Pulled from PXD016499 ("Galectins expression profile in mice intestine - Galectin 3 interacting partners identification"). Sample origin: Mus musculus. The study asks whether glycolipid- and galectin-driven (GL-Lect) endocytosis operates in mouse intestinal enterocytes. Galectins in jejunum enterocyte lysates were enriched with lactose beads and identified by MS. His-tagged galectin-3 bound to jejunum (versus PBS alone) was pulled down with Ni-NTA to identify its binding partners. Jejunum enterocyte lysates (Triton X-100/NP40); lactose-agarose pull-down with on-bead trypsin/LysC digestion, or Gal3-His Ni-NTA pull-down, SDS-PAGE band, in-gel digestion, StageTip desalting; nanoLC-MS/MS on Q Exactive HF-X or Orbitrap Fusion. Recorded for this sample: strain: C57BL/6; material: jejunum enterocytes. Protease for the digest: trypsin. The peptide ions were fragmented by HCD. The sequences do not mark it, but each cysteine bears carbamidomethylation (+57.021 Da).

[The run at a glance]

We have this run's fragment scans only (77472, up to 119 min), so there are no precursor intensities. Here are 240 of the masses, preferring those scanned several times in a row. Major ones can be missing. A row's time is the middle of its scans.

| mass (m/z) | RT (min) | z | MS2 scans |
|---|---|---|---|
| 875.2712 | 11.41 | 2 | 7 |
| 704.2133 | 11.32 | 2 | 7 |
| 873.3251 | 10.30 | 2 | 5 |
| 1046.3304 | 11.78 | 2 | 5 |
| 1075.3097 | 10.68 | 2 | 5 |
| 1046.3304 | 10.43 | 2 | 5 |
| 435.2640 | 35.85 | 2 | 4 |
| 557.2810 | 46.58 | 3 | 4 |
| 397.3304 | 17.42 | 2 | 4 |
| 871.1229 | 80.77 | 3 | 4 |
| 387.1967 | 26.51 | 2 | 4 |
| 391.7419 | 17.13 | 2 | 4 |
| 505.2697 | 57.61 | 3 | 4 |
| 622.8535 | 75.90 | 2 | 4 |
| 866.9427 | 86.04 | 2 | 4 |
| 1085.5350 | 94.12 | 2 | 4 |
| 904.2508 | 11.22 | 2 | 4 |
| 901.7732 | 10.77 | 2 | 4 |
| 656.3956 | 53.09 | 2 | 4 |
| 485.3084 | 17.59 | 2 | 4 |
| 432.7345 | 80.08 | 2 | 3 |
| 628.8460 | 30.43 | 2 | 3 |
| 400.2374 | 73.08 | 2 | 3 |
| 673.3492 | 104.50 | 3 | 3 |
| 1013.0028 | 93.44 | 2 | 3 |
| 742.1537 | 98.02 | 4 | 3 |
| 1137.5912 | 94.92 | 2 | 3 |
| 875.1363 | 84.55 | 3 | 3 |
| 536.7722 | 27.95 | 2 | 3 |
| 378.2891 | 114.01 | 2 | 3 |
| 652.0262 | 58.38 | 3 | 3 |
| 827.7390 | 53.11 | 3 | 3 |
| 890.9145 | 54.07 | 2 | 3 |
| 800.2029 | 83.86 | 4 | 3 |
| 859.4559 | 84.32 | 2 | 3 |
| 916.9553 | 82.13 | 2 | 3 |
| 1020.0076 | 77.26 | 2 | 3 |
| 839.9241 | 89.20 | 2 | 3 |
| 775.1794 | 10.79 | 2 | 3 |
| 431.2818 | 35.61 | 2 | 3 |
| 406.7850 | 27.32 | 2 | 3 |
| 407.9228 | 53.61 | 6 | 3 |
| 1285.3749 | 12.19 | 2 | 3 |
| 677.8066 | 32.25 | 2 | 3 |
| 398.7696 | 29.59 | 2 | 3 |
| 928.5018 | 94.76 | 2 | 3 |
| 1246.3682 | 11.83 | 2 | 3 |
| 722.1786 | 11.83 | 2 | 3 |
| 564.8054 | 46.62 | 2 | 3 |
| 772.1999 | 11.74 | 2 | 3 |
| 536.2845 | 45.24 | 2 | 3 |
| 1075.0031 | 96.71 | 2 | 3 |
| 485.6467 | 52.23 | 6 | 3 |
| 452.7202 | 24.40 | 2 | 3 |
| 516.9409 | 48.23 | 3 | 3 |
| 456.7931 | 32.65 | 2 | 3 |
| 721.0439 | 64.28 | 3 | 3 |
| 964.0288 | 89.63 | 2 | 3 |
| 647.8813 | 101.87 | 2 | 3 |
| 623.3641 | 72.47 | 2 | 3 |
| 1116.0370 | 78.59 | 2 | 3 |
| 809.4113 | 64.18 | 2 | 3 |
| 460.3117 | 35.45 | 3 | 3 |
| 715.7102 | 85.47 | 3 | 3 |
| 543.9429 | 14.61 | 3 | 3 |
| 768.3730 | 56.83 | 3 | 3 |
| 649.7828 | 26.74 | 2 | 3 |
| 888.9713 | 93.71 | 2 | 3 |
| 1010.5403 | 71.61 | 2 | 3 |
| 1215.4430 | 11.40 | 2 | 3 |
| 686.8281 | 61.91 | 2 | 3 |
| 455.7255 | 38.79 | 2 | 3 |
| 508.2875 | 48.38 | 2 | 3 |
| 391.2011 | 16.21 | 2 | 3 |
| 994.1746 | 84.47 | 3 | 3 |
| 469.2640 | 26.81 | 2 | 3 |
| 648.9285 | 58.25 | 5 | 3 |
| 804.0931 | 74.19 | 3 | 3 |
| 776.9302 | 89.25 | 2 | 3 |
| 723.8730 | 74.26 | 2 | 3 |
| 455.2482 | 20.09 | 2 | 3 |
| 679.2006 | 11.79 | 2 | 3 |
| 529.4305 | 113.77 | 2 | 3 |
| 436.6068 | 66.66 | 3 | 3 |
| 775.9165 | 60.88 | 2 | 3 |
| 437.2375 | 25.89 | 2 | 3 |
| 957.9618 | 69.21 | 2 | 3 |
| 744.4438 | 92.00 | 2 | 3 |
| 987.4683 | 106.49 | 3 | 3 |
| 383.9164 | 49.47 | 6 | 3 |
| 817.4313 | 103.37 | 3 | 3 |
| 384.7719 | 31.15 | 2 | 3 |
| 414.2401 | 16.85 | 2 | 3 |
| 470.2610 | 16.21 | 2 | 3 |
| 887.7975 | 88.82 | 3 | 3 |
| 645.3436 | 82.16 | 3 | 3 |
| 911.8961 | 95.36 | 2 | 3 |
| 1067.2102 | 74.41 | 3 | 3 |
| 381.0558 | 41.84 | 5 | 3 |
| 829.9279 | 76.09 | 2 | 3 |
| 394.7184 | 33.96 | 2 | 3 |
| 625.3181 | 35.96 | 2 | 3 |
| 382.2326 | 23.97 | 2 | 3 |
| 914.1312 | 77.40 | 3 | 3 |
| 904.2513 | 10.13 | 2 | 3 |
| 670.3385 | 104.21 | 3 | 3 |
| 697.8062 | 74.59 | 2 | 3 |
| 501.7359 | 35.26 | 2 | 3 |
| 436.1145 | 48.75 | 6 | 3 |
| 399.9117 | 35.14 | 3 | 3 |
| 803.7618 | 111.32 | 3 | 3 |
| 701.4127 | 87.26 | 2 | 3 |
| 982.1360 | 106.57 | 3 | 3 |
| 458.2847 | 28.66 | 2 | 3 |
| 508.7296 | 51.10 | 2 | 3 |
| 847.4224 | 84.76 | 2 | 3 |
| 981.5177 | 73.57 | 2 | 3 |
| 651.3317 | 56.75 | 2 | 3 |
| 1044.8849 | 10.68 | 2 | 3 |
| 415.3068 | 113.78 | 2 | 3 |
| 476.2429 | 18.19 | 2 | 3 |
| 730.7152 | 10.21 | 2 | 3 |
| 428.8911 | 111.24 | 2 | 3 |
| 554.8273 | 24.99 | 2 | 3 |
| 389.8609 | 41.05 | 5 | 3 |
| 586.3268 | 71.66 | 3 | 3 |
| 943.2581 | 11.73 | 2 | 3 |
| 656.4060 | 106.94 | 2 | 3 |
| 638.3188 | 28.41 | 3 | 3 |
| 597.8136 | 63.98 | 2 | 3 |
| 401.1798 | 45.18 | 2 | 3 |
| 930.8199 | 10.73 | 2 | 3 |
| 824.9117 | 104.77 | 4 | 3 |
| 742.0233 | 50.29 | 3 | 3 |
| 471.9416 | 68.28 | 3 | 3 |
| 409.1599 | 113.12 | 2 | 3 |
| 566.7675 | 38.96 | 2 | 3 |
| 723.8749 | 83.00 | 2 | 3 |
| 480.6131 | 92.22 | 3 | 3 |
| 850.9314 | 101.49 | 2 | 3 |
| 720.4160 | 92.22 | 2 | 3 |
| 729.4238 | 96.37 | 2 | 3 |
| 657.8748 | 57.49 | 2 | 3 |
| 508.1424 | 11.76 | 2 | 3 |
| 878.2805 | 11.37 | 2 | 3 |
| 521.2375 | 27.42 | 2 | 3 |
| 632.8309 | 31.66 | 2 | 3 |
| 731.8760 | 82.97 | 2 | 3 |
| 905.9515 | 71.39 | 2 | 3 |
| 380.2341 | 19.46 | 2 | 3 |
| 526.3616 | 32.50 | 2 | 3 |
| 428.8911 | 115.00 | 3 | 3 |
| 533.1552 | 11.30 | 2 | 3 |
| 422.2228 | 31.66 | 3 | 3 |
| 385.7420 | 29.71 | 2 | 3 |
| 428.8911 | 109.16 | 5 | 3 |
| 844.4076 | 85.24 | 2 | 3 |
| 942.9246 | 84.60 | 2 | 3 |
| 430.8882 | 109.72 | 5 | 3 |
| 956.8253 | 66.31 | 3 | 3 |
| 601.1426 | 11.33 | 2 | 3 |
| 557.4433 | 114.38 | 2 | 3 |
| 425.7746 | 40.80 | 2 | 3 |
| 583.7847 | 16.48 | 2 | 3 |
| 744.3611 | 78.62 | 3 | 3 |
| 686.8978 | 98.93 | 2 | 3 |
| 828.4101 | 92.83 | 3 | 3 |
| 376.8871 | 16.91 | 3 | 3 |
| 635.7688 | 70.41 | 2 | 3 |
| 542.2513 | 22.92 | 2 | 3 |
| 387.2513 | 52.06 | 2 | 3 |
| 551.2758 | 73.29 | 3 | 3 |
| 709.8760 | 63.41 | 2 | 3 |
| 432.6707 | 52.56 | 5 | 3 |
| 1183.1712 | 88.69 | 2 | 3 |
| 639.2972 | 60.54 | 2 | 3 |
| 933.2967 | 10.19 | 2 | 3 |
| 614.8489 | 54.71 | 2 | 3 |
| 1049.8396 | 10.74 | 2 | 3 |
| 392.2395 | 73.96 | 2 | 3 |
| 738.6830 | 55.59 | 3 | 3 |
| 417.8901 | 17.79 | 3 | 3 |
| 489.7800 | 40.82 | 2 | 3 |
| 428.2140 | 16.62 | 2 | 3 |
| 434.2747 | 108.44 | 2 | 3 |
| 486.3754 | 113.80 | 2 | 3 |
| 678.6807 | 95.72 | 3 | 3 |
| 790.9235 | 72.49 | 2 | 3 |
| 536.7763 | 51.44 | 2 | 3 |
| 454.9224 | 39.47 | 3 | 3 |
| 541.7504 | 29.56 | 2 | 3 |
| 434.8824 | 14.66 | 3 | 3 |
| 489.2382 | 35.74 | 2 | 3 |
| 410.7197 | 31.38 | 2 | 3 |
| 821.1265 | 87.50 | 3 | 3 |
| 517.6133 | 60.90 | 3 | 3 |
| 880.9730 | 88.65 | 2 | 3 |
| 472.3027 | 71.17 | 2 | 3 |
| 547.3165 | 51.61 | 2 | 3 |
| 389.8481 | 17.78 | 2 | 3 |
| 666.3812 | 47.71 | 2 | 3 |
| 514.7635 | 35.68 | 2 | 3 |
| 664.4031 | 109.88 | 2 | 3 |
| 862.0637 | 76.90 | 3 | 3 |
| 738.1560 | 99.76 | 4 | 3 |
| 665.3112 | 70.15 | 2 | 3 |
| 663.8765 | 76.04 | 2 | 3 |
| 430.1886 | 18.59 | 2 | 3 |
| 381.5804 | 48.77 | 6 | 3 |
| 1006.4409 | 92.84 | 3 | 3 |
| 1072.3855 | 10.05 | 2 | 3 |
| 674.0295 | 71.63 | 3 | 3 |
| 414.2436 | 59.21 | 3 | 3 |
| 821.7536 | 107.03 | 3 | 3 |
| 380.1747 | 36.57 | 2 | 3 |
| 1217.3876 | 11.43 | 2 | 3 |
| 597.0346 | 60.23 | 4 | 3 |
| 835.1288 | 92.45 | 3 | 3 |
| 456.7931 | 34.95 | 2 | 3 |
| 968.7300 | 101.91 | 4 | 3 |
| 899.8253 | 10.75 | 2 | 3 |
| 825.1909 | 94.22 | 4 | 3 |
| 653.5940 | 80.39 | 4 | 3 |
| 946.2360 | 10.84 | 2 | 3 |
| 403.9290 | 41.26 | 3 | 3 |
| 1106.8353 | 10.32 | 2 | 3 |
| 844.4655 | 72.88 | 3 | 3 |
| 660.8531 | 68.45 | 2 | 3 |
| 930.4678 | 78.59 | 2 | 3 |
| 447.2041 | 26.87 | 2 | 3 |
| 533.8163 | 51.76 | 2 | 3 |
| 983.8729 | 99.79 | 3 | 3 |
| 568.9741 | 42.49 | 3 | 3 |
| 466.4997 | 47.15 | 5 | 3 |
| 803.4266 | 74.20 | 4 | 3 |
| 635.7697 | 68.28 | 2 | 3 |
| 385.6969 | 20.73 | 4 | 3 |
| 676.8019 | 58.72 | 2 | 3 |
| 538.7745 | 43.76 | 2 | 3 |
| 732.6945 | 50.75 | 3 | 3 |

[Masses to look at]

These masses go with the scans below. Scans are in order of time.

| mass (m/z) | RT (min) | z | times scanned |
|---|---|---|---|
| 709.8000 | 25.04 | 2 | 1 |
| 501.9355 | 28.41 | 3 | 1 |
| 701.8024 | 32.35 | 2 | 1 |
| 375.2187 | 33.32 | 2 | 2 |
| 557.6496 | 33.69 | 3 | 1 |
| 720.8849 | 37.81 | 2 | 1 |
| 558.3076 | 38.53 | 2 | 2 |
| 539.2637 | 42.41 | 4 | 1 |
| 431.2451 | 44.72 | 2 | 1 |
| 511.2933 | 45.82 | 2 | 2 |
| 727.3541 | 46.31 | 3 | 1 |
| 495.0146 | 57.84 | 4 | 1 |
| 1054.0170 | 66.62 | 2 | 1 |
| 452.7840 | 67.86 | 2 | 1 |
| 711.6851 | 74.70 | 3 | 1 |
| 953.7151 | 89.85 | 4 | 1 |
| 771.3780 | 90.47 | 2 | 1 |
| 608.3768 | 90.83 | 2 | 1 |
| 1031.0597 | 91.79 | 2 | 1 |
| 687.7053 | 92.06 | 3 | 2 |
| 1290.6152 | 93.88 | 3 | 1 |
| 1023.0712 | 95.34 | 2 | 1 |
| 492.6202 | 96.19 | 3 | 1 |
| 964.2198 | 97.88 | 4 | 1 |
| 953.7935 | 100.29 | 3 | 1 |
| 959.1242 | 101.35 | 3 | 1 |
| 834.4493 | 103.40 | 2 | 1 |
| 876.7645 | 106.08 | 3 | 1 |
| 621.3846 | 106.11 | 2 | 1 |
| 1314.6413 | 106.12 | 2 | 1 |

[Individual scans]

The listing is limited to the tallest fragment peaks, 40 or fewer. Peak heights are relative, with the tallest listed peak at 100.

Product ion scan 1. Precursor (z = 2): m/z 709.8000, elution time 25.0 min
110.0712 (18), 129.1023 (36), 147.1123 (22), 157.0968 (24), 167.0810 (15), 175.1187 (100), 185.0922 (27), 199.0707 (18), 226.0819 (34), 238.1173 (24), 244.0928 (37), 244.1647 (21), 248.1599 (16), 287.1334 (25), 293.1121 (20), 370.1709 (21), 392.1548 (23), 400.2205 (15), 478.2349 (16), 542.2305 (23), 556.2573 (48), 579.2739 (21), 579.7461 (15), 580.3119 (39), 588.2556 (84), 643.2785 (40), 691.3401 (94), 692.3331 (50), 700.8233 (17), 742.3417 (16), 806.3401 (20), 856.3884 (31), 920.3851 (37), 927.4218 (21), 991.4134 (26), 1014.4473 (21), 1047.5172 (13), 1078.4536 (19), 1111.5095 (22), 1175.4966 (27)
Best match: ENPSANYTTM[Oxidation]M[Oxidation]K (99%)
Marked peaks: y10(2+) at 588.26 | y10-CH4SO(2+) at 556.26 | y5 at 643.28 | y7 at 920.39 | b2 at 244.09 | y1-H2O at 129.10 | b2-H2O at 226.08 | y7-CH4SO at 856.39 | y10 at 1175.50 | y8 at 991.41 | y4 at 542.23 | y10-CH4SO at 1111.51 | y1 at 147.11 | y8-CH4SO at 927.42 | y9-CH4SO at 1014.45 | int(NPSA) at 370.17 | y6 at 806.34 | y9 at 1078.45 | y4-CH4SO at 478.23 | y6-CH4SO at 742.34 | y10-NH3(2+) at 579.75

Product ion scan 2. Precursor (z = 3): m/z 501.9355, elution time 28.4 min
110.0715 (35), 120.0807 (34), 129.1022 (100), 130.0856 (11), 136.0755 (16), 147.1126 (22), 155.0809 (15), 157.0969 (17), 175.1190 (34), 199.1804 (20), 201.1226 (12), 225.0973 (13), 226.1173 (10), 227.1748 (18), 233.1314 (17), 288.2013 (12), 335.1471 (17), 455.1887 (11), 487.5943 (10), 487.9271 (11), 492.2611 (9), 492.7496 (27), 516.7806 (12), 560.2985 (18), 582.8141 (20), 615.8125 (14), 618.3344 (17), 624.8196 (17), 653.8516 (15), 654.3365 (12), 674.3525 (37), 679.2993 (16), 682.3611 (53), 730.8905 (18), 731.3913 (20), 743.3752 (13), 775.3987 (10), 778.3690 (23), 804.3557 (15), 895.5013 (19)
Best match: GVVESHSSFGTLRK (90%)
Marked peaks: a2 at 129.10 | y12(2+) at 674.35 | H immonium at 110.07 | F immonium at 120.08 | y1 at 147.11 | y8 at 895.50 | y10(2+) at 560.30 | b2 at 157.10 | y11(2+) at 624.82 | y11-H2O(2+) at 615.81 | int(SH) at 225.10 | y9(2+) at 516.78 | y1-NH3 at 130.09

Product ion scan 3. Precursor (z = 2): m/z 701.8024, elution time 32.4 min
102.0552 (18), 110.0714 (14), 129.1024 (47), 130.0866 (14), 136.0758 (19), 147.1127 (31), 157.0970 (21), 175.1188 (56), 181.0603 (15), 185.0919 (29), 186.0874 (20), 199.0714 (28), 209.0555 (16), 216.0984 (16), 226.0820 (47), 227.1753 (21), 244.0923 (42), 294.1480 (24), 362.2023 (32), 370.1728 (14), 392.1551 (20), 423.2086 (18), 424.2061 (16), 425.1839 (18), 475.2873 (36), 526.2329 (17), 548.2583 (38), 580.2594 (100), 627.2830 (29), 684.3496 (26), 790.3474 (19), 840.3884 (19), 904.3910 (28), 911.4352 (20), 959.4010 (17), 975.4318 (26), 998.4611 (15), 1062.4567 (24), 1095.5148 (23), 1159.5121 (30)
Compared with scan 1, the neutral mass is about 16.00 Da lighter. The peaks in common include that scan's b2 and y1. Moved by the same mass: scan 1's y4 to 526.23, y5 to 627.28, y6 to 790.35, y7 to 904.39, y8 to 975.43.
Best match: ENPSANYTTMM[Oxidation]K (95%); or ENPSANYTTM[Oxidation]MK (5%)
Marked peaks (first sequence): y10(2+) at 580.26 | b2-H2O at 226.08 | y1-H2O at 129.10 | b2 at 244.09 | y10-CH4SO(2+) at 548.26 | y1 at 147.11 | y10 at 1159.51 | y5 at 627.28 | int(PS) at 185.09 | y7 at 904.39 | y8 at 975.43 | y2 at 294.15 | y9 at 1062.46 | y10-CH4SO at 1095.51 | int(PS-CO) at 157.10 | int(AN) at 186.09 | y7-CH4SO at 840.39 | y6 at 790.35 | Y immonium at 136.08 | a1 at 102.06 | y3 at 425.18 | y4 at 526.23 | a2 at 216.10 | y9-CH4SO at 998.46 | y1-NH3 at 130.09 | int(NPSA) at 370.17

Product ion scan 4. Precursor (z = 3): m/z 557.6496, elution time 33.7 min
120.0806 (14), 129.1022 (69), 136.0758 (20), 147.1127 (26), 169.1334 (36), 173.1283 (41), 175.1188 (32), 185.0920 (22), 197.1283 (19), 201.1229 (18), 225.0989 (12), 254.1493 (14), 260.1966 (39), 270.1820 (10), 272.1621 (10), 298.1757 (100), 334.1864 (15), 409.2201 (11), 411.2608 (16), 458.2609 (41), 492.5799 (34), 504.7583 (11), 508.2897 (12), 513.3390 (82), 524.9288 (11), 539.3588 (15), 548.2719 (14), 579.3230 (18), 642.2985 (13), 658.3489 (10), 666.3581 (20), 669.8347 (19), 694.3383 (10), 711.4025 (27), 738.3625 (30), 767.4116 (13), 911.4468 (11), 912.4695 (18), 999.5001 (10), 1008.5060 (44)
Best match: KAYGLALAKLGHASDR (60%)
Marked peaks: y1 at 175.12 | y7-NH3 at 738.36 | Y immonium at 136.08 | y6 at 642.30

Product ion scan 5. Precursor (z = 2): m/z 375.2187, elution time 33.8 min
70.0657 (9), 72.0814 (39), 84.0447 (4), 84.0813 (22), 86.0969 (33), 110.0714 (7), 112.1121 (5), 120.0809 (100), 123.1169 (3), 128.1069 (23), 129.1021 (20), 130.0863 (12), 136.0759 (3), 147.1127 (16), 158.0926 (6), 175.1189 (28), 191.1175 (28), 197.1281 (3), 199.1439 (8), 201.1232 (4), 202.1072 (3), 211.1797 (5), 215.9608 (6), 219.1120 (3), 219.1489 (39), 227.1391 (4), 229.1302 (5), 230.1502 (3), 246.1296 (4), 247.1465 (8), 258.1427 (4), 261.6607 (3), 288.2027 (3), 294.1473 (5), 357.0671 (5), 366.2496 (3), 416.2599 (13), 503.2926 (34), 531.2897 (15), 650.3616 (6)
Best match: VFSGIAR (90%)
Marked peaks: F immonium at 120.08 | a2 at 219.15 | V immonium at 72.08 | y5 at 503.29 | L/I immonium at 86.10 | y1 at 175.12 | y4 at 416.26 | b2 at 247.15 | y6 at 650.36 | y1-NH3 at 158.09 | b2-H2O at 229.13 | int(SGI) at 258.14

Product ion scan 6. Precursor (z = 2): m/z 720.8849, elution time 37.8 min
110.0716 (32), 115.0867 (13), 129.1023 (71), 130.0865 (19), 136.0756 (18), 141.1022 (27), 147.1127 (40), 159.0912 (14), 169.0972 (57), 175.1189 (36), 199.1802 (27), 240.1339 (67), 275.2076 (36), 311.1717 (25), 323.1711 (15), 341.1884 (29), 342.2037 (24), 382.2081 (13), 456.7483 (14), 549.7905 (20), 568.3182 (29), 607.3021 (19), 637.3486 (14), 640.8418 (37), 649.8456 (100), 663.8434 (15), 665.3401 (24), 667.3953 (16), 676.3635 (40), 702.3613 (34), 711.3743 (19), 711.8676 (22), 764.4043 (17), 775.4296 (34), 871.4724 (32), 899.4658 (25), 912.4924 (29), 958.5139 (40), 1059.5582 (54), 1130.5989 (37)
Best match: AAPAATSGFVGAVGHK (99%)
Marked peaks: y14(2+) at 649.85 | y1-H2O at 129.10 | b3 at 240.13 | int(AP) at 169.10 | y11 at 1059.56 | y10 at 958.51 | y1 at 147.11 | y15-H2O(2+) at 676.36 | y14-H2O(2+) at 640.84 | y12 at 1130.60 | H immonium at 110.07 | y9 at 871.47 | y6 at 568.32 | y3 at 341.19 | int(AP-CO) at 141.10 | b4 at 311.17 | parent-H2O(2+) at 711.87 | y1-NH3 at 130.09 | y7 at 667.40 | b5 at 382.21 | a2 at 115.09

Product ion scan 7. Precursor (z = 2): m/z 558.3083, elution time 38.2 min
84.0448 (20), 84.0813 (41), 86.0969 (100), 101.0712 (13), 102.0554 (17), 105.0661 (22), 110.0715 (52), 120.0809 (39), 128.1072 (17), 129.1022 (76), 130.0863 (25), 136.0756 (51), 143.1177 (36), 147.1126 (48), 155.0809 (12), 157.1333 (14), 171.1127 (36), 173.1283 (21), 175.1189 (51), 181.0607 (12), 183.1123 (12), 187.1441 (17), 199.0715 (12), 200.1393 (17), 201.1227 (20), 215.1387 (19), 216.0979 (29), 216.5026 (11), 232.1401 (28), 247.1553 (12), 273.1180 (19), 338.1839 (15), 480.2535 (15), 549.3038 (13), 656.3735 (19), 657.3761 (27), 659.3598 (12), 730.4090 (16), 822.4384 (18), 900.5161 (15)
Best match: SQGLAVQDVAK (99%)
Marked peaks: L/I immonium at 86.10 | y1-H2O at 129.10 | y1 at 147.11 | K-NH3 immonium at 84.08 | b2 at 216.10 | y1-NH3 at 130.09 | y2-NH3 at 201.12 | Q-NH3 immonium at 84.04 | b3 at 273.12 | y2-H2O at 200.14 | y7 at 730.41 | y9 at 900.52 | parent-H2O(2+) at 549.30 | Q immonium at 101.07 | b2-NH3 at 199.07

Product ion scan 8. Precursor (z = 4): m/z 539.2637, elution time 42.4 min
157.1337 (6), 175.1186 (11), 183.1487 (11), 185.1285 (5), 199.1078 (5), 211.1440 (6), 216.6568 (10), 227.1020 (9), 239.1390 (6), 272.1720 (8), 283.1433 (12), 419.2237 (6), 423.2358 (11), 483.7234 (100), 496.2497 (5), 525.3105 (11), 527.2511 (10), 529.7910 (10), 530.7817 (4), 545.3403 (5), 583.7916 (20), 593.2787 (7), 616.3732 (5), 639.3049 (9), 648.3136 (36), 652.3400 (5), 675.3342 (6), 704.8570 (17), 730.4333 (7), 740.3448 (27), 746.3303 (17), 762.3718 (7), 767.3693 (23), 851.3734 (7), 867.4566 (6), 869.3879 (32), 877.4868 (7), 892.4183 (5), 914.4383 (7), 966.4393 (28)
Best match: KGESQTDIEITREEDFTR (90%)
Marked peaks: y10(2+) at 648.31 | y9(2+) at 583.79 | y11(2+) at 704.86 | b7 at 746.33 | y3 at 423.24 | y1 at 175.12 | y8(2+) at 527.25 | y10-H2O(2+) at 639.30 | b11-NH3(2+) at 593.28 | y12(2+) at 762.37

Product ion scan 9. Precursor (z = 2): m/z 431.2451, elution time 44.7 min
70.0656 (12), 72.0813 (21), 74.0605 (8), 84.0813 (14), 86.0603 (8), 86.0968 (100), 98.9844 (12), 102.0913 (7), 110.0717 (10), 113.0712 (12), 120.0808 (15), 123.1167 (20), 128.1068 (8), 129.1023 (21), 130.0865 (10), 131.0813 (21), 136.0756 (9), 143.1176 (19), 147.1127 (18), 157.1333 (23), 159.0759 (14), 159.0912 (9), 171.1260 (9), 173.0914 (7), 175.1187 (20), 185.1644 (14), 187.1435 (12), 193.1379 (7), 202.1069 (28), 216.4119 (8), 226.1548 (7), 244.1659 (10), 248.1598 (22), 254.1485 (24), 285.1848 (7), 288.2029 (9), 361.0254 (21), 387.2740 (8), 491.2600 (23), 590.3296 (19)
Best match: GTLVGWTK (99%)
Marked peaks: L/I immonium at 86.10 | b3-H2O at 254.15 | y4 at 491.26 | y2 at 248.16 | y1-H2O at 129.10 | a2 at 131.08 | V immonium at 72.08 | y5 at 590.33 | y1 at 147.11 | b2 at 159.08 | K-NH3 immonium at 84.08 | y1-NH3 at 130.09 | a3 at 244.17 | W immonium at 159.09 | T immonium at 74.06

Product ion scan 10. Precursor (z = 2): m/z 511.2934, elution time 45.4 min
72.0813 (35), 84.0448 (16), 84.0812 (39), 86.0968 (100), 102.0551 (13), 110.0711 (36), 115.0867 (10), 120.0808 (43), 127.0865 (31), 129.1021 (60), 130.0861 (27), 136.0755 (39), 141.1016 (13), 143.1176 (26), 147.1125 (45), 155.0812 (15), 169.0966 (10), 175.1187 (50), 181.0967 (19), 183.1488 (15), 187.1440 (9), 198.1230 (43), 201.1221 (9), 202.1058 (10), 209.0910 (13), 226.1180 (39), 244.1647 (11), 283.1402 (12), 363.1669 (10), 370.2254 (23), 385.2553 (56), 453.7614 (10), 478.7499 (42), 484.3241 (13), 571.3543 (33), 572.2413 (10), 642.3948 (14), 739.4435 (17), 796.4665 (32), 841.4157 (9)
Best match: [Delta:H(2)C(2)]-QAGPASVPLR (85%)
Marked peaks: L/I immonium at 86.10 | y3 at 385.26 | y1 at 175.12 | a2 at 198.12 | b2 at 226.12 | V immonium at 72.08 | y5 at 571.35 | y8 at 796.47 | a1 at 127.09 | y7(2+) at 370.23 | y7 at 739.44 | Q-NH3 immonium at 84.04 | b1 at 155.08 | y6 at 642.39 | int(PA-CO) at 141.10 | b2-NH3 at 209.09 | y4 at 484.32 | b3 at 283.14 | b4-NH3 at 363.17 | int(PA) at 169.10

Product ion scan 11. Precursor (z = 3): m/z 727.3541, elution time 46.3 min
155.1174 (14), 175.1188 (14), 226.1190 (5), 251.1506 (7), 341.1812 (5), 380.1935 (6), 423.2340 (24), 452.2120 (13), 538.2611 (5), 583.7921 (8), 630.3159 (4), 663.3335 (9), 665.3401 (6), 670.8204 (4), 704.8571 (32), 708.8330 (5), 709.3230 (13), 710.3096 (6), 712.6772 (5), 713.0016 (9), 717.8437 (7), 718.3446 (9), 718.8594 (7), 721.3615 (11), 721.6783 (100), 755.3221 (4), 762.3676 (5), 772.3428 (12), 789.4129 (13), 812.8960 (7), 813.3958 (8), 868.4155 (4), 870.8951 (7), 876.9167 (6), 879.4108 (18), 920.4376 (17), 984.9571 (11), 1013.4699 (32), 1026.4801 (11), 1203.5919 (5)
Compared with scan 8, the neutral mass is about 26.01 Da heavier. The peaks in common include that scan's y1, y3, y9(2+), y11(2+) and y12(2+). Moved by the same mass: scan 8's b7 to 772.34.
Best match: [Delta:H(2)C(2)]-KGESQTDIEITREEDFTR (90%)
Marked peaks: parent-NH3(3+) at 721.68 | y17(2+) at 1013.47 | y11(2+) at 704.86 | y3 at 423.23 | b15(2+) at 879.41 | y15(2+) at 920.44 | y1 at 175.12 | b1 at 155.12 | b7 at 772.34 | y16(2+) at 984.96 | y13(2+) M+1 at 813.40 | y9(2+) at 583.79 | b15-NH3(2+) at 870.90 | y13(2+) at 812.90 | y14(2+) at 876.92 | b3 at 341.18 | y4 at 538.26 | y12(2+) at 762.37 | b7-NH3 at 755.32

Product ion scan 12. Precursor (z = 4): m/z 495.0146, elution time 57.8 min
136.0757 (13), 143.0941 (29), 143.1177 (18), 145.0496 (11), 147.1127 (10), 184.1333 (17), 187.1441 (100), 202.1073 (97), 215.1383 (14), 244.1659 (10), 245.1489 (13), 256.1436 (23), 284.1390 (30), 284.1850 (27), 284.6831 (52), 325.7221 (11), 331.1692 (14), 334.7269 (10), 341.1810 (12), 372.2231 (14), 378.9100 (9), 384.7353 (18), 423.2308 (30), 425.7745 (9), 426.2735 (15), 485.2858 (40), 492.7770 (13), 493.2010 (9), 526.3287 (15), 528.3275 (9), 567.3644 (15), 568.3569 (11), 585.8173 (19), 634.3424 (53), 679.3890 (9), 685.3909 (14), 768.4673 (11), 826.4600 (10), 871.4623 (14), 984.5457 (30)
Best match: unknown

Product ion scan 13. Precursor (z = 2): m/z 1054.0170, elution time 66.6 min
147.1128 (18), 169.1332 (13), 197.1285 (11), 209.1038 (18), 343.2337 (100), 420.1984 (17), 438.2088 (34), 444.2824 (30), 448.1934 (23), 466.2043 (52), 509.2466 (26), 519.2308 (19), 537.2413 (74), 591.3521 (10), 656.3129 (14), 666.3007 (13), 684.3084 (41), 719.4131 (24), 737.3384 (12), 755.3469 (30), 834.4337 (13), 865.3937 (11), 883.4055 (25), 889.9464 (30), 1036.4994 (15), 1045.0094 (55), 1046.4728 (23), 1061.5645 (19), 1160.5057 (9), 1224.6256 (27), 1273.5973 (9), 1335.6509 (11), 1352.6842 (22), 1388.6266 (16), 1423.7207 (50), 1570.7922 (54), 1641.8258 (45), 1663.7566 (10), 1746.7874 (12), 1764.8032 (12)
Best match: EGAAHAFAQYNLDQFTPVK (99%)
Marked peaks: y3 at 343.23 | b6 at 537.24 | parent-H2O(2+) at 1045.01 | y13 at 1570.79 | b5 at 466.20 | y12 at 1423.72 | y14 at 1641.83 | b7 at 684.31 | a5 at 438.21 | y4 at 444.28 | b8 at 755.35 | y15(2+) at 889.95 | y10 at 1224.63 | a6 at 509.25 | b9 at 883.41 | y6 at 719.41 | b10 at 1046.47 | b5-H2O at 448.19 | y11 at 1352.68 | b6-H2O at 519.23 | y9 at 1061.56 | y1 at 147.11 | int(AH) at 209.10 | b13 at 1388.63 | a7 at 656.31 | int(PV-CO) at 169.13 | y7 at 834.43 | b7-H2O at 666.30 | b8-H2O at 737.34 | b16-H2O at 1746.79 | b16 at 1764.80 | b9-H2O at 865.39 | int(PV) at 197.13 | y11-NH3 at 1335.65 | y5 at 591.35 | b15 at 1663.76 | b12 at 1273.60 | b11 at 1160.51

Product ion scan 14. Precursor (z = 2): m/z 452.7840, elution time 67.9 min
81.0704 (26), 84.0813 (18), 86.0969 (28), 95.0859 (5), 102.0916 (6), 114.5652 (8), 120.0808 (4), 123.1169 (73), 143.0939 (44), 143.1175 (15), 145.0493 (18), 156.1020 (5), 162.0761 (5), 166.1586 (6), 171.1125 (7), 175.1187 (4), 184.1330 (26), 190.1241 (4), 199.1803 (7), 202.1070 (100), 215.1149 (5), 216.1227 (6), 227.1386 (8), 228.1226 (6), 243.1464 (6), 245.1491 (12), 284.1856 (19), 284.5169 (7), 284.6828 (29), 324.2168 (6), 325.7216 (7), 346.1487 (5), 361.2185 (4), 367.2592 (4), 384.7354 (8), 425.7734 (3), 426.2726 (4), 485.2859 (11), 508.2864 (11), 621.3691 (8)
Best match: GIILFVSR (90%)
Marked peaks: L/I immonium at 86.10 | a2 at 143.12 | y4 at 508.29 | y5 at 621.37 | b2 at 171.11 | F immonium at 120.08 | y1 at 175.12 | y3 at 361.22

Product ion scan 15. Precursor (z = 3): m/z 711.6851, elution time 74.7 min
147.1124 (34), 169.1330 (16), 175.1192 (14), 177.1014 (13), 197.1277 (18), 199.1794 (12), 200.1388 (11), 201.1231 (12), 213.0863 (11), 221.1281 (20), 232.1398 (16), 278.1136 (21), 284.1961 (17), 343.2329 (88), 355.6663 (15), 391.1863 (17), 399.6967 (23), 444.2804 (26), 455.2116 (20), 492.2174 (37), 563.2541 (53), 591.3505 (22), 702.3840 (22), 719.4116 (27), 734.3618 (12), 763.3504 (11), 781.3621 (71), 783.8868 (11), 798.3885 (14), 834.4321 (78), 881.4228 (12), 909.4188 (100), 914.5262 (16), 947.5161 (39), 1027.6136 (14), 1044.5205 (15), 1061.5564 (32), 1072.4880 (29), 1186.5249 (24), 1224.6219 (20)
Compared with scan 13, this peptide measures about 26.01 Da heavier. Recurring here: scan 13's y1, y3, y4, y5, y6, y7, y9 and y10. Moved by the same mass: that scan's b5 to 492.22, b6 to 563.25, b8 to 781.36, b9 to 909.42, b10 to 1072.49.
Best match: [Delta:H(2)C(2)]-EGAAHAFAQYNLDQFTPVK (85%)
Marked peaks: b9 at 909.42 | y3 at 343.23 | y7 at 834.43 | b8 at 781.36 | b6 at 563.25 | y8 at 947.52 | b5 at 492.22 | y1 at 147.11 | y9 at 1061.56 | b10 at 1072.49 | y6 at 719.41 | y4 at 444.28 | b11 at 1186.52 | y5 at 591.35 | y6-NH3 at 702.38 | int(YN) at 278.11 | b9(2+) at 455.21 | y10 at 1224.62 | int(PV) at 197.13 | b8(2+) at 391.19 | int(PV-CO) at 169.13 | b7(2+) at 355.67 | y9-NH3 at 1044.52 | y15-NH3(2+) at 881.42 | b8-H2O at 763.35 | b2 at 213.09

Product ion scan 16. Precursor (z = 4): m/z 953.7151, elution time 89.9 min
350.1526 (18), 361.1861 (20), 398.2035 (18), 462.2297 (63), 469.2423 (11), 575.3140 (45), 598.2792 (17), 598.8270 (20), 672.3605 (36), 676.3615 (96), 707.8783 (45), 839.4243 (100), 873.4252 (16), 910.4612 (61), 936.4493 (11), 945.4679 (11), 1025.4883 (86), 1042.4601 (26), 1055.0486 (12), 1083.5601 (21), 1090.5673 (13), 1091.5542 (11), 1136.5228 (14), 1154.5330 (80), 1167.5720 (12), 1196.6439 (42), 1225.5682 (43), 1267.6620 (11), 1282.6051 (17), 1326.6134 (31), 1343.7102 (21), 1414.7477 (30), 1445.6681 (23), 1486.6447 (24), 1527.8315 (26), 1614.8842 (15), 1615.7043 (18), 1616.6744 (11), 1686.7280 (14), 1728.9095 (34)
Best match: AMASINERPIIFALSNPTAQAECTAEDAYTLTEGR (99%)
Marked peaks: y7 at 839.42 | y6 at 676.36 | y9 at 1025.49 | y10 at 1154.53 | y4 at 462.23 | y8 at 910.46 | y5 at 575.31 | b13(2+) at 707.88 | y11 at 1225.57 | b11 at 1196.64 | b12(2+) at 672.36 | b16 at 1728.91 | y12 at 1326.61 | b13 at 1414.75 | y19(2+) at 1042.46 | b14 at 1527.83 | y13 at 1486.64 | b10 at 1083.56 | b12 at 1343.71 | b11(2+) at 598.83 | y3 at 361.19 | int(PTAQ) at 398.20 | int(PTAQAE) at 598.28 | b8 at 873.43 | y10-H2O at 1136.52 | y15 at 1686.73 | b21-NH3(2+) at 1090.57 | b20-NH3(2+) at 1055.05 | int(PTAQA) at 469.24
Probable second peptide in the scan: MFAIYDGFEGFANGQIK (2+), giving b3 at 350.15 | y11 at 1167.57 | y12 at 1282.61 | y13 at 1445.67

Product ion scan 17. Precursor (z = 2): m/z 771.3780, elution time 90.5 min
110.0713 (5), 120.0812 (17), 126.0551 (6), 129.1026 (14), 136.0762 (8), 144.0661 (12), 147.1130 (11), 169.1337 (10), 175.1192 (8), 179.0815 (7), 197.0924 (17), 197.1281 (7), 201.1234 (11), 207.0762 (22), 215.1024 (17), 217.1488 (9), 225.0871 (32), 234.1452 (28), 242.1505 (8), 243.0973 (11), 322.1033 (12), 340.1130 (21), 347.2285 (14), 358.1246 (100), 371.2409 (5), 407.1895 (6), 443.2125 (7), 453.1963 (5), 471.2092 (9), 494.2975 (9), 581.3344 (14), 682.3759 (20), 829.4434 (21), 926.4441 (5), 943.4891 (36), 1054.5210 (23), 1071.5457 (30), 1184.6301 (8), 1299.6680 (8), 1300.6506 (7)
Best match: [Acetyl]-EADIQNFTSFISK (55%)
Marked peaks: b3 at 358.12 | y8 at 943.49 | b2-H2O at 225.09 | y9 at 1071.55 | y2 at 234.15 | y9-NH3 at 1054.52 | y7 at 829.44 | b3-H2O at 340.11 | y6 at 682.38 | a2 at 215.10 | F immonium at 120.08 | y5 at 581.33 | y3 at 347.23 | y1-H2O at 129.10 | a1 at 144.07 | b2 at 243.10 | int(IS) at 201.12 | y1 at 147.11 | y4 at 494.30 | b4 at 471.21 | int(IQ) at 242.15 | y10 at 1184.63 | y11 at 1299.67 | a4 at 443.21 | b4-H2O at 453.20

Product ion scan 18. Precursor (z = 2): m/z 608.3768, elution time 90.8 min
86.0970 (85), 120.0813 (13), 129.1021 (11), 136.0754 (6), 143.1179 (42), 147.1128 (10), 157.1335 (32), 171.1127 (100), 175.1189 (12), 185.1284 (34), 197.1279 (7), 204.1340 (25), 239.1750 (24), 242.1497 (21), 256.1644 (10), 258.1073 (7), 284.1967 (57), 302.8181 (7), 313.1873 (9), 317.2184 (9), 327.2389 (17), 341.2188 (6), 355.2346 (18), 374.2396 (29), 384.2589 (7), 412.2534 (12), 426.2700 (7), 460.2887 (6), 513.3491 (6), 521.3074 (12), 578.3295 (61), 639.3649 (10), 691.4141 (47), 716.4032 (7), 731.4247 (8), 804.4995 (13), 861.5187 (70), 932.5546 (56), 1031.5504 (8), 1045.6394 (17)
Best match: VALAGLLGFGLGK (99%)
Marked peaks: b2 at 171.11 | L/I immonium at 86.10 | y9 at 861.52 | y6 at 578.33 | b3 at 284.20 | y10 at 932.55 | y7 at 691.41 | a2 at 143.12 | int(AL) at 185.13 | int(AL-CO) at 157.13 | y4 at 374.24 | y2 at 204.13 | int(LAG) at 242.15 | b4 at 355.23 | y11 at 1045.64 | a4 at 327.24 | F immonium at 120.08 | y8 at 804.50 | b5 at 412.25 | y5 at 521.31 | y1-H2O at 129.10 | int(ALA) at 256.16 | y1 at 147.11 | y3 at 317.22 | int(ALAG) at 313.19 | a5 at 384.26 | int(GLLG) at 341.22

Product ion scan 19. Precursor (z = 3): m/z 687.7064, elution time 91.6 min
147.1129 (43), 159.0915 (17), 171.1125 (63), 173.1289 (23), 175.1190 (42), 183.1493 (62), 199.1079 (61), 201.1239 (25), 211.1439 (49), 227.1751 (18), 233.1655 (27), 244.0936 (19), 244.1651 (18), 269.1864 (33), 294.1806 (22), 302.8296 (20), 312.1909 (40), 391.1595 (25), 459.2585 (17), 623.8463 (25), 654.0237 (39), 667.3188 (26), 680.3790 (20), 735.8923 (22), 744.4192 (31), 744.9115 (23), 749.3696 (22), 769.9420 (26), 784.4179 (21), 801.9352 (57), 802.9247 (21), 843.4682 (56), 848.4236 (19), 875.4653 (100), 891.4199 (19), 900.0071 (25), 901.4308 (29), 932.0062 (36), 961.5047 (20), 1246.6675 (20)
Best match: TPLFDQIIDM[Oxidation]LRVEQVK (90%)
Marked peaks: y14(2+) at 875.47 | a2 at 171.11 | int(PL-CO) at 183.15 | b2 at 199.11 | y13(2+) at 801.94 | y14-CH4SO(2+) at 843.47 | int(PL) at 211.14 | y1 at 147.11 | b3 at 312.19 | y16(3+) at 654.02 | y15(2+) at 932.01 | y12(2+) at 744.42 | y10(2+) at 623.85 | int(FDQ) at 391.16 | y15-CH4SO(2+) at 900.01 | b3-H2O at 294.18 | y12-NH3(2+) at 735.89 | y11(2+) at 680.38 | y10 at 1246.67 | int(DQ) at 244.09 | int(II) at 227.18 | b4 at 459.26

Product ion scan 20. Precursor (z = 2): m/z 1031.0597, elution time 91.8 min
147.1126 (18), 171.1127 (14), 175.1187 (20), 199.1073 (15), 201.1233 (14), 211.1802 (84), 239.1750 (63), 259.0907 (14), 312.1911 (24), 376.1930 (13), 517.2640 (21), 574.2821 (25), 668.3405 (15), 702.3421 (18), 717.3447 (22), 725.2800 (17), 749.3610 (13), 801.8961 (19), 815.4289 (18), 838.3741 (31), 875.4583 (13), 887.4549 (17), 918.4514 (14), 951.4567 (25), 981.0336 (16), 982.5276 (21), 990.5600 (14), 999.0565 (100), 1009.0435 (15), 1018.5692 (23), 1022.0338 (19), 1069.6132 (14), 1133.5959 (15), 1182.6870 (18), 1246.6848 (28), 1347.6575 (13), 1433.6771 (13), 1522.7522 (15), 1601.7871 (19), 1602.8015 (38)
Same neutral mass as scan 19, at another charge and at about the same time. Recurring here: that scan's b2, b3, y1, y10 and y14(2+).
Best match: TPLFDQIIDM[Oxidation]LRVEQVK (99%)
Marked peaks: parent-CH4SO(2+) at 999.06 | y10 at 1246.68 | b5 at 574.28 | b3 at 312.19 | y8 at 1018.57 | b6 at 702.34 | y10-CH4SO at 1182.69 | y1 at 147.11 | b7 at 815.43 | y9 at 1133.60 | b2 at 199.11 | a2 at 171.11 | y14(2+) at 875.46

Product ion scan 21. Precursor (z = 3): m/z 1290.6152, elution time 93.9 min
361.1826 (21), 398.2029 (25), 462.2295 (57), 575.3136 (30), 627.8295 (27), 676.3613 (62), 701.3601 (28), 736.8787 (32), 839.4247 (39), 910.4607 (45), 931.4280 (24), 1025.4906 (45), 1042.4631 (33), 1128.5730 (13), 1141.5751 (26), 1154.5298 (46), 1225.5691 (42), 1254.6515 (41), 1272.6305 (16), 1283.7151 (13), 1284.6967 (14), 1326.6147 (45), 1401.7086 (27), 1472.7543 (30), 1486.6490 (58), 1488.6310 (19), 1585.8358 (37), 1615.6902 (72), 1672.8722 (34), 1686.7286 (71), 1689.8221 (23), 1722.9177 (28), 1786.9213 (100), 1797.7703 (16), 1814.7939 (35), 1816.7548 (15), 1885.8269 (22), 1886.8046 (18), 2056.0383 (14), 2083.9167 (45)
Best match: no reliable match

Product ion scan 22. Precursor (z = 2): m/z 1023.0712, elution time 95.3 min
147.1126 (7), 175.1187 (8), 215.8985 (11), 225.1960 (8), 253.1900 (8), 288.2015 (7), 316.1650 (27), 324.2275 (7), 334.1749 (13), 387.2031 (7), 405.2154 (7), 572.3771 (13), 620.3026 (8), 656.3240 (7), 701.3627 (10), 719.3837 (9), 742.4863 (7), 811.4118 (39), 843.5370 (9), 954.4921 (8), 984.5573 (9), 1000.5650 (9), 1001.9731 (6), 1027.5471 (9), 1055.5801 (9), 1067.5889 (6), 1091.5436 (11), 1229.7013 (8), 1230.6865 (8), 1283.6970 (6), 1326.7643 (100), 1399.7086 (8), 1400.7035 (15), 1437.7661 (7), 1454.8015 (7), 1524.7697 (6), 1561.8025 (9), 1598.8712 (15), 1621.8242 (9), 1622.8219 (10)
Best match: VSFLGSQPSAEVTAVAQLLK (90%)
Marked peaks: y13 at 1326.76 | b3-H2O at 316.17 | y16 at 1598.87 | y5 at 572.38 | b3 at 334.17 | b7-H2O at 701.36 | b7 at 719.38 | y8 at 843.54 | y12 at 1229.70 | int(SFLG) at 405.22 | y14-NH3 at 1437.77 | y7 at 742.49 | y14 at 1454.80 | y1 at 147.11

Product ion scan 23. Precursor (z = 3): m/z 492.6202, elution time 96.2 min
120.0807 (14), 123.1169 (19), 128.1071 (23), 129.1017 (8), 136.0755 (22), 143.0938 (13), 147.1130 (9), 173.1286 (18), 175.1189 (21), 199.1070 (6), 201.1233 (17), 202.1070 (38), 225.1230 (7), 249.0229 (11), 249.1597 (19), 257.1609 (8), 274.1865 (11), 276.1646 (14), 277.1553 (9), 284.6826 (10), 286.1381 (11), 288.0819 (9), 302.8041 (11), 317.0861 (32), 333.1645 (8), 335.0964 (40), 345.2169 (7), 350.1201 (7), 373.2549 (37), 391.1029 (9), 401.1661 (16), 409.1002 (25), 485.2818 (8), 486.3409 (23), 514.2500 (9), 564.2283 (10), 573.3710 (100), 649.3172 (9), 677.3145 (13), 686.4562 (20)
Best match: IYIDDGLISLVVR (99%)
Marked peaks: y5 at 573.37 | y3 at 373.25 | y4 at 486.34 | Y immonium at 136.08 | y1 at 175.12 | y6 at 686.46 | a2 at 249.16 | int(IS-CO) at 173.13 | int(IS) at 201.12 | int(IDDG) at 401.17 | b6 at 677.31 | y2 at 274.19 | int(DGL) at 286.14 | b2 at 277.16 | int(DDG) at 288.08 | a6 at 649.32 | y2-NH3 at 257.16

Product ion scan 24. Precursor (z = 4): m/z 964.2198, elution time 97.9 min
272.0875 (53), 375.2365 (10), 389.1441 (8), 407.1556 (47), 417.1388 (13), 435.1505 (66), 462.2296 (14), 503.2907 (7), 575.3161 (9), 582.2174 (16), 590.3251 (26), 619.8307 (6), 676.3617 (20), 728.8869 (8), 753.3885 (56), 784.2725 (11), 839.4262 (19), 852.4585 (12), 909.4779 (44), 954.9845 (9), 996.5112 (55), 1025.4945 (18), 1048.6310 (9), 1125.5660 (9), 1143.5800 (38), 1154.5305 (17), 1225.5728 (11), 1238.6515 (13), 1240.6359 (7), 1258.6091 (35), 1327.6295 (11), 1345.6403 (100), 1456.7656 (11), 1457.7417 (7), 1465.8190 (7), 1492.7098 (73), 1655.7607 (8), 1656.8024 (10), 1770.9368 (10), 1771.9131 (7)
Best match: not identified

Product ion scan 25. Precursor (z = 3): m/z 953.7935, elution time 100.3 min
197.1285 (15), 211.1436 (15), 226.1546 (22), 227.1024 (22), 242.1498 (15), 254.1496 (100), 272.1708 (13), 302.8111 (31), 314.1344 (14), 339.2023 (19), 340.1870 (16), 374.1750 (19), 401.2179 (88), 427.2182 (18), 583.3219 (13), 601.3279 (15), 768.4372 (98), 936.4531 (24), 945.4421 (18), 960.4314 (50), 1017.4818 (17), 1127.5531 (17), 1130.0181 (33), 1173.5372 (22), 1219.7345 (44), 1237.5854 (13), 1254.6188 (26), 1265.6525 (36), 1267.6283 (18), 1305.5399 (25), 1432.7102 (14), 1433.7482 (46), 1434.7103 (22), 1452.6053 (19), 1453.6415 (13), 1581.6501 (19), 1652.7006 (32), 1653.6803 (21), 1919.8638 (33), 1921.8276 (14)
Best match: [Delta:H(2)C(2)]-LNFLSPELPAVAEFSTNETMGHSADR (35%)
Marked peaks: b2 at 254.15 | b3 at 401.22 | y18(2+) at 960.43 | y21(2+) at 1130.02 | y18 at 1919.86 | y15 at 1652.70 | y12 at 1305.54 | int(PE) at 227.10 | a2 at 226.15 | y22(2+) at 1173.54 | y13 at 1452.61 | int(PAVA) at 339.20 | y14 at 1581.65 | int(LSPE) at 427.22 | int(PEL) at 340.19 | b5 at 601.33 | int(LP) at 211.14 | int(AVA) at 242.15 | int(SPE) at 314.13 | b5-H2O at 583.32

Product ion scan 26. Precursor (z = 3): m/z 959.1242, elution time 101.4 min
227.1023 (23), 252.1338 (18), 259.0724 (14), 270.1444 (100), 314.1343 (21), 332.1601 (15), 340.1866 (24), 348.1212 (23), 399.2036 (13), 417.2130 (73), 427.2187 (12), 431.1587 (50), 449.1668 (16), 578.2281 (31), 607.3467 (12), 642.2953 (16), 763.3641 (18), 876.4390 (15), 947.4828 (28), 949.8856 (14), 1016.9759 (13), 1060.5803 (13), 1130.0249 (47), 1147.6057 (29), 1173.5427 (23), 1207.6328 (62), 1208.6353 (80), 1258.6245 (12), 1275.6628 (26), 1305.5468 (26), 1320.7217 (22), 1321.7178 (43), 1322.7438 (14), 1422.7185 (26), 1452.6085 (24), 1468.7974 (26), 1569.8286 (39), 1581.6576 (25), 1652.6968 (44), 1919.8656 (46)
Best match: [Acetyl]-LNFLSPELPAVAEFSTNETMGHSADR (30%)
Marked peaks: b2 at 270.14 | b3 at 417.21 | y21(2+) at 1130.02 | y18 at 1919.87 | y15 at 1652.70 | y12 at 1305.55 | y14 at 1581.66 | y13 at 1452.61 | int(PEL) at 340.19 | y22(2+) at 1173.54 | int(SPE) at 314.13 | b2-H2O at 252.13 | y6 at 642.30 | y19(2+) at 1016.98 | b3-H2O at 399.20 | int(PELPAV) at 607.35 | int(LSPE) at 427.22

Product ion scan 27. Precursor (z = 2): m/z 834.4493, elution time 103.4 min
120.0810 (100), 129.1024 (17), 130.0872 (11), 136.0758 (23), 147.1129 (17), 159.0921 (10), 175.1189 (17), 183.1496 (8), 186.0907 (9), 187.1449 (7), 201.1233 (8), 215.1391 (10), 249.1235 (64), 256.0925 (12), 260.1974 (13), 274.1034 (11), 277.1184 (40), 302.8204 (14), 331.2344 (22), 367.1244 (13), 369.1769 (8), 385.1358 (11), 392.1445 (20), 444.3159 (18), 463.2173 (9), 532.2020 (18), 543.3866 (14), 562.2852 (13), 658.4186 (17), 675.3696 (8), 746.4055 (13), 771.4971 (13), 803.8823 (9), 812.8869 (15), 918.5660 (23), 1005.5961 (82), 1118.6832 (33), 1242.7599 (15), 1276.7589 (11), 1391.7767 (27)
Best match: FEDGTISFLDVIALK (99%)
Marked peaks: F immonium at 120.08 | y9 at 1005.60 | a2 at 249.12 | b2 at 277.12 | y10 at 1118.68 | y13 at 1391.78 | y8 at 918.57 | y3 at 331.23 | b3 at 392.14 | b5-H2O at 532.20 | y4 at 444.32 | y1-H2O at 129.10 | y1 at 147.11 | y6 at 658.42 | y5 at 543.39 | y7 at 771.50 | y2 at 260.20 | int(DGT-H2O) at 256.09 | y1-NH3 at 130.09 | y12 at 1276.76 | int(DGT) at 274.10 | int(TI) at 215.14 | int(SFLD) at 463.22 | int(IS) at 201.12 | int(TI-CO) at 187.14

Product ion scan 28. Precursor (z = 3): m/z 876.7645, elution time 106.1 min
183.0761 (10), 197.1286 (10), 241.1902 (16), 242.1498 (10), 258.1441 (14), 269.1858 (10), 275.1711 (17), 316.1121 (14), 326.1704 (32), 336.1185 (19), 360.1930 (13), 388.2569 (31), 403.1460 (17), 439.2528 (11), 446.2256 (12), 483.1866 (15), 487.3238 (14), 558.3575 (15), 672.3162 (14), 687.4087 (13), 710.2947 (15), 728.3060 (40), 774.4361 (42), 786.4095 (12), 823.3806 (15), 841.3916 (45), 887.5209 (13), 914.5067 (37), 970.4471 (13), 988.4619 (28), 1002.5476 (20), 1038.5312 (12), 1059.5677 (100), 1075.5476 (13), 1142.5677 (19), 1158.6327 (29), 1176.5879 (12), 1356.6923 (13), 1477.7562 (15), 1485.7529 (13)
Best match: [Acetyl]-ASDSPIDLFYGDFVGDISEAVIQK (85%)
Marked peaks: y10 at 1059.57 | b8 at 841.39 | y7 at 774.44 | b7 at 728.31 | int(PID) at 326.17 | y3 at 388.26 | y11 at 1158.63 | b9 at 988.46 | y9 at 1002.55 | int(YGD) at 336.12 | b4 at 403.15 | y2 at 275.17 | b7-H2O at 710.29 | b8-H2O at 823.38 | y14 at 1477.76 | y5 at 558.36 | int(FYGD) at 483.19 | y2-NH3 at 258.14 | y4 at 487.32 | b3 at 316.11 | y8 at 887.52 | y6 at 687.41 | b9-H2O at 970.45 | int(PIDL) at 439.25 | int(IQ) at 242.15 | b2-H2O at 183.08

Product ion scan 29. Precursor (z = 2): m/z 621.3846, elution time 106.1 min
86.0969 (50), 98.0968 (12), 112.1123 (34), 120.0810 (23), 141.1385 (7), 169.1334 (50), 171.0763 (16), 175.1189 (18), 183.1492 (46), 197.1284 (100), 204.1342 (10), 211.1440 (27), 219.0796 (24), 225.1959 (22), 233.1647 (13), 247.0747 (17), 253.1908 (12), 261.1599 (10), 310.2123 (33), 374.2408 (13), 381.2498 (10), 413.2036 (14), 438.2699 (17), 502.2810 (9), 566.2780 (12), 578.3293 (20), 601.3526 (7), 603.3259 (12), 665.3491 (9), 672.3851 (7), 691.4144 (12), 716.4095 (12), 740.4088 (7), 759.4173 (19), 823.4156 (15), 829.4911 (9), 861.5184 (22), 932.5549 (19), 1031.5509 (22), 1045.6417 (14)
Compared with scan 18, this peptide measures about 26.02 Da heavier. Recurring here: scan 18's y2, y4, y6, y7, y9, y10 and y11. Shifted by that mass: that scan's b2 to 197.13, b3 to 310.21, b4 to 381.25, b5 to 438.27.
Best match: [Delta:H(2)C(2)]-VALAGLLGFGLGK (85%)
Marked peaks: b2 at 197.13 | L/I immonium at 86.10 | a2 at 169.13 | b3 at 310.21 | F immonium at 120.08 | y9 at 861.52 | y6 at 578.33 | y10 at 932.55 | b5 at 438.27 | y11 at 1045.64 | y4 at 374.24 | y7 at 691.41 | a1 at 98.10 | y2 at 204.13 | b4 at 381.25

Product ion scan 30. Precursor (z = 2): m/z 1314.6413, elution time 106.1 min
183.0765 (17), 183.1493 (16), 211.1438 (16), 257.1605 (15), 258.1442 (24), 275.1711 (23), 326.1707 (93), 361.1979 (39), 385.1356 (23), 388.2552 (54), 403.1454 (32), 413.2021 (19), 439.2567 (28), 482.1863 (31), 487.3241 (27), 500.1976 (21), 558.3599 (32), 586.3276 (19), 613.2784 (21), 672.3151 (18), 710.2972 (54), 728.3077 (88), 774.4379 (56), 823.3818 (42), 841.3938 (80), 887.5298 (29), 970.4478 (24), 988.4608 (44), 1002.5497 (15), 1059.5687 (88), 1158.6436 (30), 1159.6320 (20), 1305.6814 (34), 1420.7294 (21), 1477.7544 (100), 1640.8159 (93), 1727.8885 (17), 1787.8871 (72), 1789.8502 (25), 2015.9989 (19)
Same neutral mass as scan 28, in a different charge state and at about the same time. The peaks in common include scan 28's y3, y4, y5, y7, y9, y10, y11 and y14.
Best match: [Acetyl]-ASDSPIDLFYGDFVGDISEAVIQK (85%)
Marked peaks: y14 at 1477.75 | y15 at 1640.82 | int(PID) at 326.17 | y10 at 1059.57 | b7 at 728.31 | b8 at 841.39 | y16 at 1787.89 | y7 at 774.44 | y3 at 388.26 | b7-H2O at 710.30 | b9 at 988.46 | b8-H2O at 823.38 | b4 at 403.15 | y5 at 558.36 | b5-H2O at 482.19 | y11 at 1158.64 | int(PIDL) at 439.26 | y4 at 487.32 | b9-H2O at 970.45 | y2-NH3 at 258.14 | y2 at 275.17 | b4-H2O at 385.14 | y13 at 1420.73 | b5 at 500.20 | b6 at 613.28 | y18 at 2016.00 | int(DSPI) at 413.20 | int(PIDLF) at 586.33 | b2-H2O at 183.08 | int(PI-CO) at 183.15 | int(PI) at 211.14 | y9 at 1002.55 | y2-H2O at 257.16

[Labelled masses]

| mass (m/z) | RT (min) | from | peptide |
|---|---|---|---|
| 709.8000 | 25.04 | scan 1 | ENPSANYTTM[Oxidation]M[Oxidation]K |
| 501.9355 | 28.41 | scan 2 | GVVESHSSFGTLRK |
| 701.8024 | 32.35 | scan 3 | ENPSANYTTMM[Oxidation]K (site uncertain) |
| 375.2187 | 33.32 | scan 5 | VFSGIAR |
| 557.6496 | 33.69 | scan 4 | KAYGLALAKLGHASDR (uncertain) |
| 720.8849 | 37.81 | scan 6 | AAPAATSGFVGAVGHK |
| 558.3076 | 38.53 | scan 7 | SQGLAVQDVAK |
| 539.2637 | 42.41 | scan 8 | KGESQTDIEITREEDFTR |
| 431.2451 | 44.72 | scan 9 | GTLVGWTK |
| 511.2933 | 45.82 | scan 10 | [Delta:H(2)C(2)]-QAGPASVPLR |
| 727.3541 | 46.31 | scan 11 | [Delta:H(2)C(2)]-KGESQTDIEITREEDFTR |
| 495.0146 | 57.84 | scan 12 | not assigned |
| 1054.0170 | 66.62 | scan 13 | EGAAHAFAQYNLDQFTPVK |
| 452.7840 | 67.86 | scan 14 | GIILFVSR |
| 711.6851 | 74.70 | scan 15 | [Delta:H(2)C(2)]-EGAAHAFAQYNLDQFTPVK |
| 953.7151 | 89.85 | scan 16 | AMASINERPIIFALSNPTAQAECTAEDAYTLTEGR |
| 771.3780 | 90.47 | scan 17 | [Acetyl]-EADIQNFTSFISK (uncertain) |
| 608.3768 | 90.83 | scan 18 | VALAGLLGFGLGK |
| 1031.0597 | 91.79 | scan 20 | TPLFDQIIDM[Oxidation]LRVEQVK |
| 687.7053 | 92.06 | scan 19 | TPLFDQIIDM[Oxidation]LRVEQVK |
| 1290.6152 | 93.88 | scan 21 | not assigned |
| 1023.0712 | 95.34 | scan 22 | VSFLGSQPSAEVTAVAQLLK |
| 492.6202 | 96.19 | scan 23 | IYIDDGLISLVVR |
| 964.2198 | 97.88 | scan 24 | not assigned |
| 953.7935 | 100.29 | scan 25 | [Delta:H(2)C(2)]-LNFLSPELPAVAEFSTNETMGHSADR (only a guess) |
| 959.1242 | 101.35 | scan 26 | [Acetyl]-LNFLSPELPAVAEFSTNETMGHSADR (only a guess) |
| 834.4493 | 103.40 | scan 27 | FEDGTISFLDVIALK |
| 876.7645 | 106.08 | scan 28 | [Acetyl]-ASDSPIDLFYGDFVGDISEAVIQK |
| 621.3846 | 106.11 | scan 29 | [Delta:H(2)C(2)]-VALAGLLGFGLGK |
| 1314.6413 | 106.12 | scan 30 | [Acetyl]-ASDSPIDLFYGDFVGDISEAVIQK |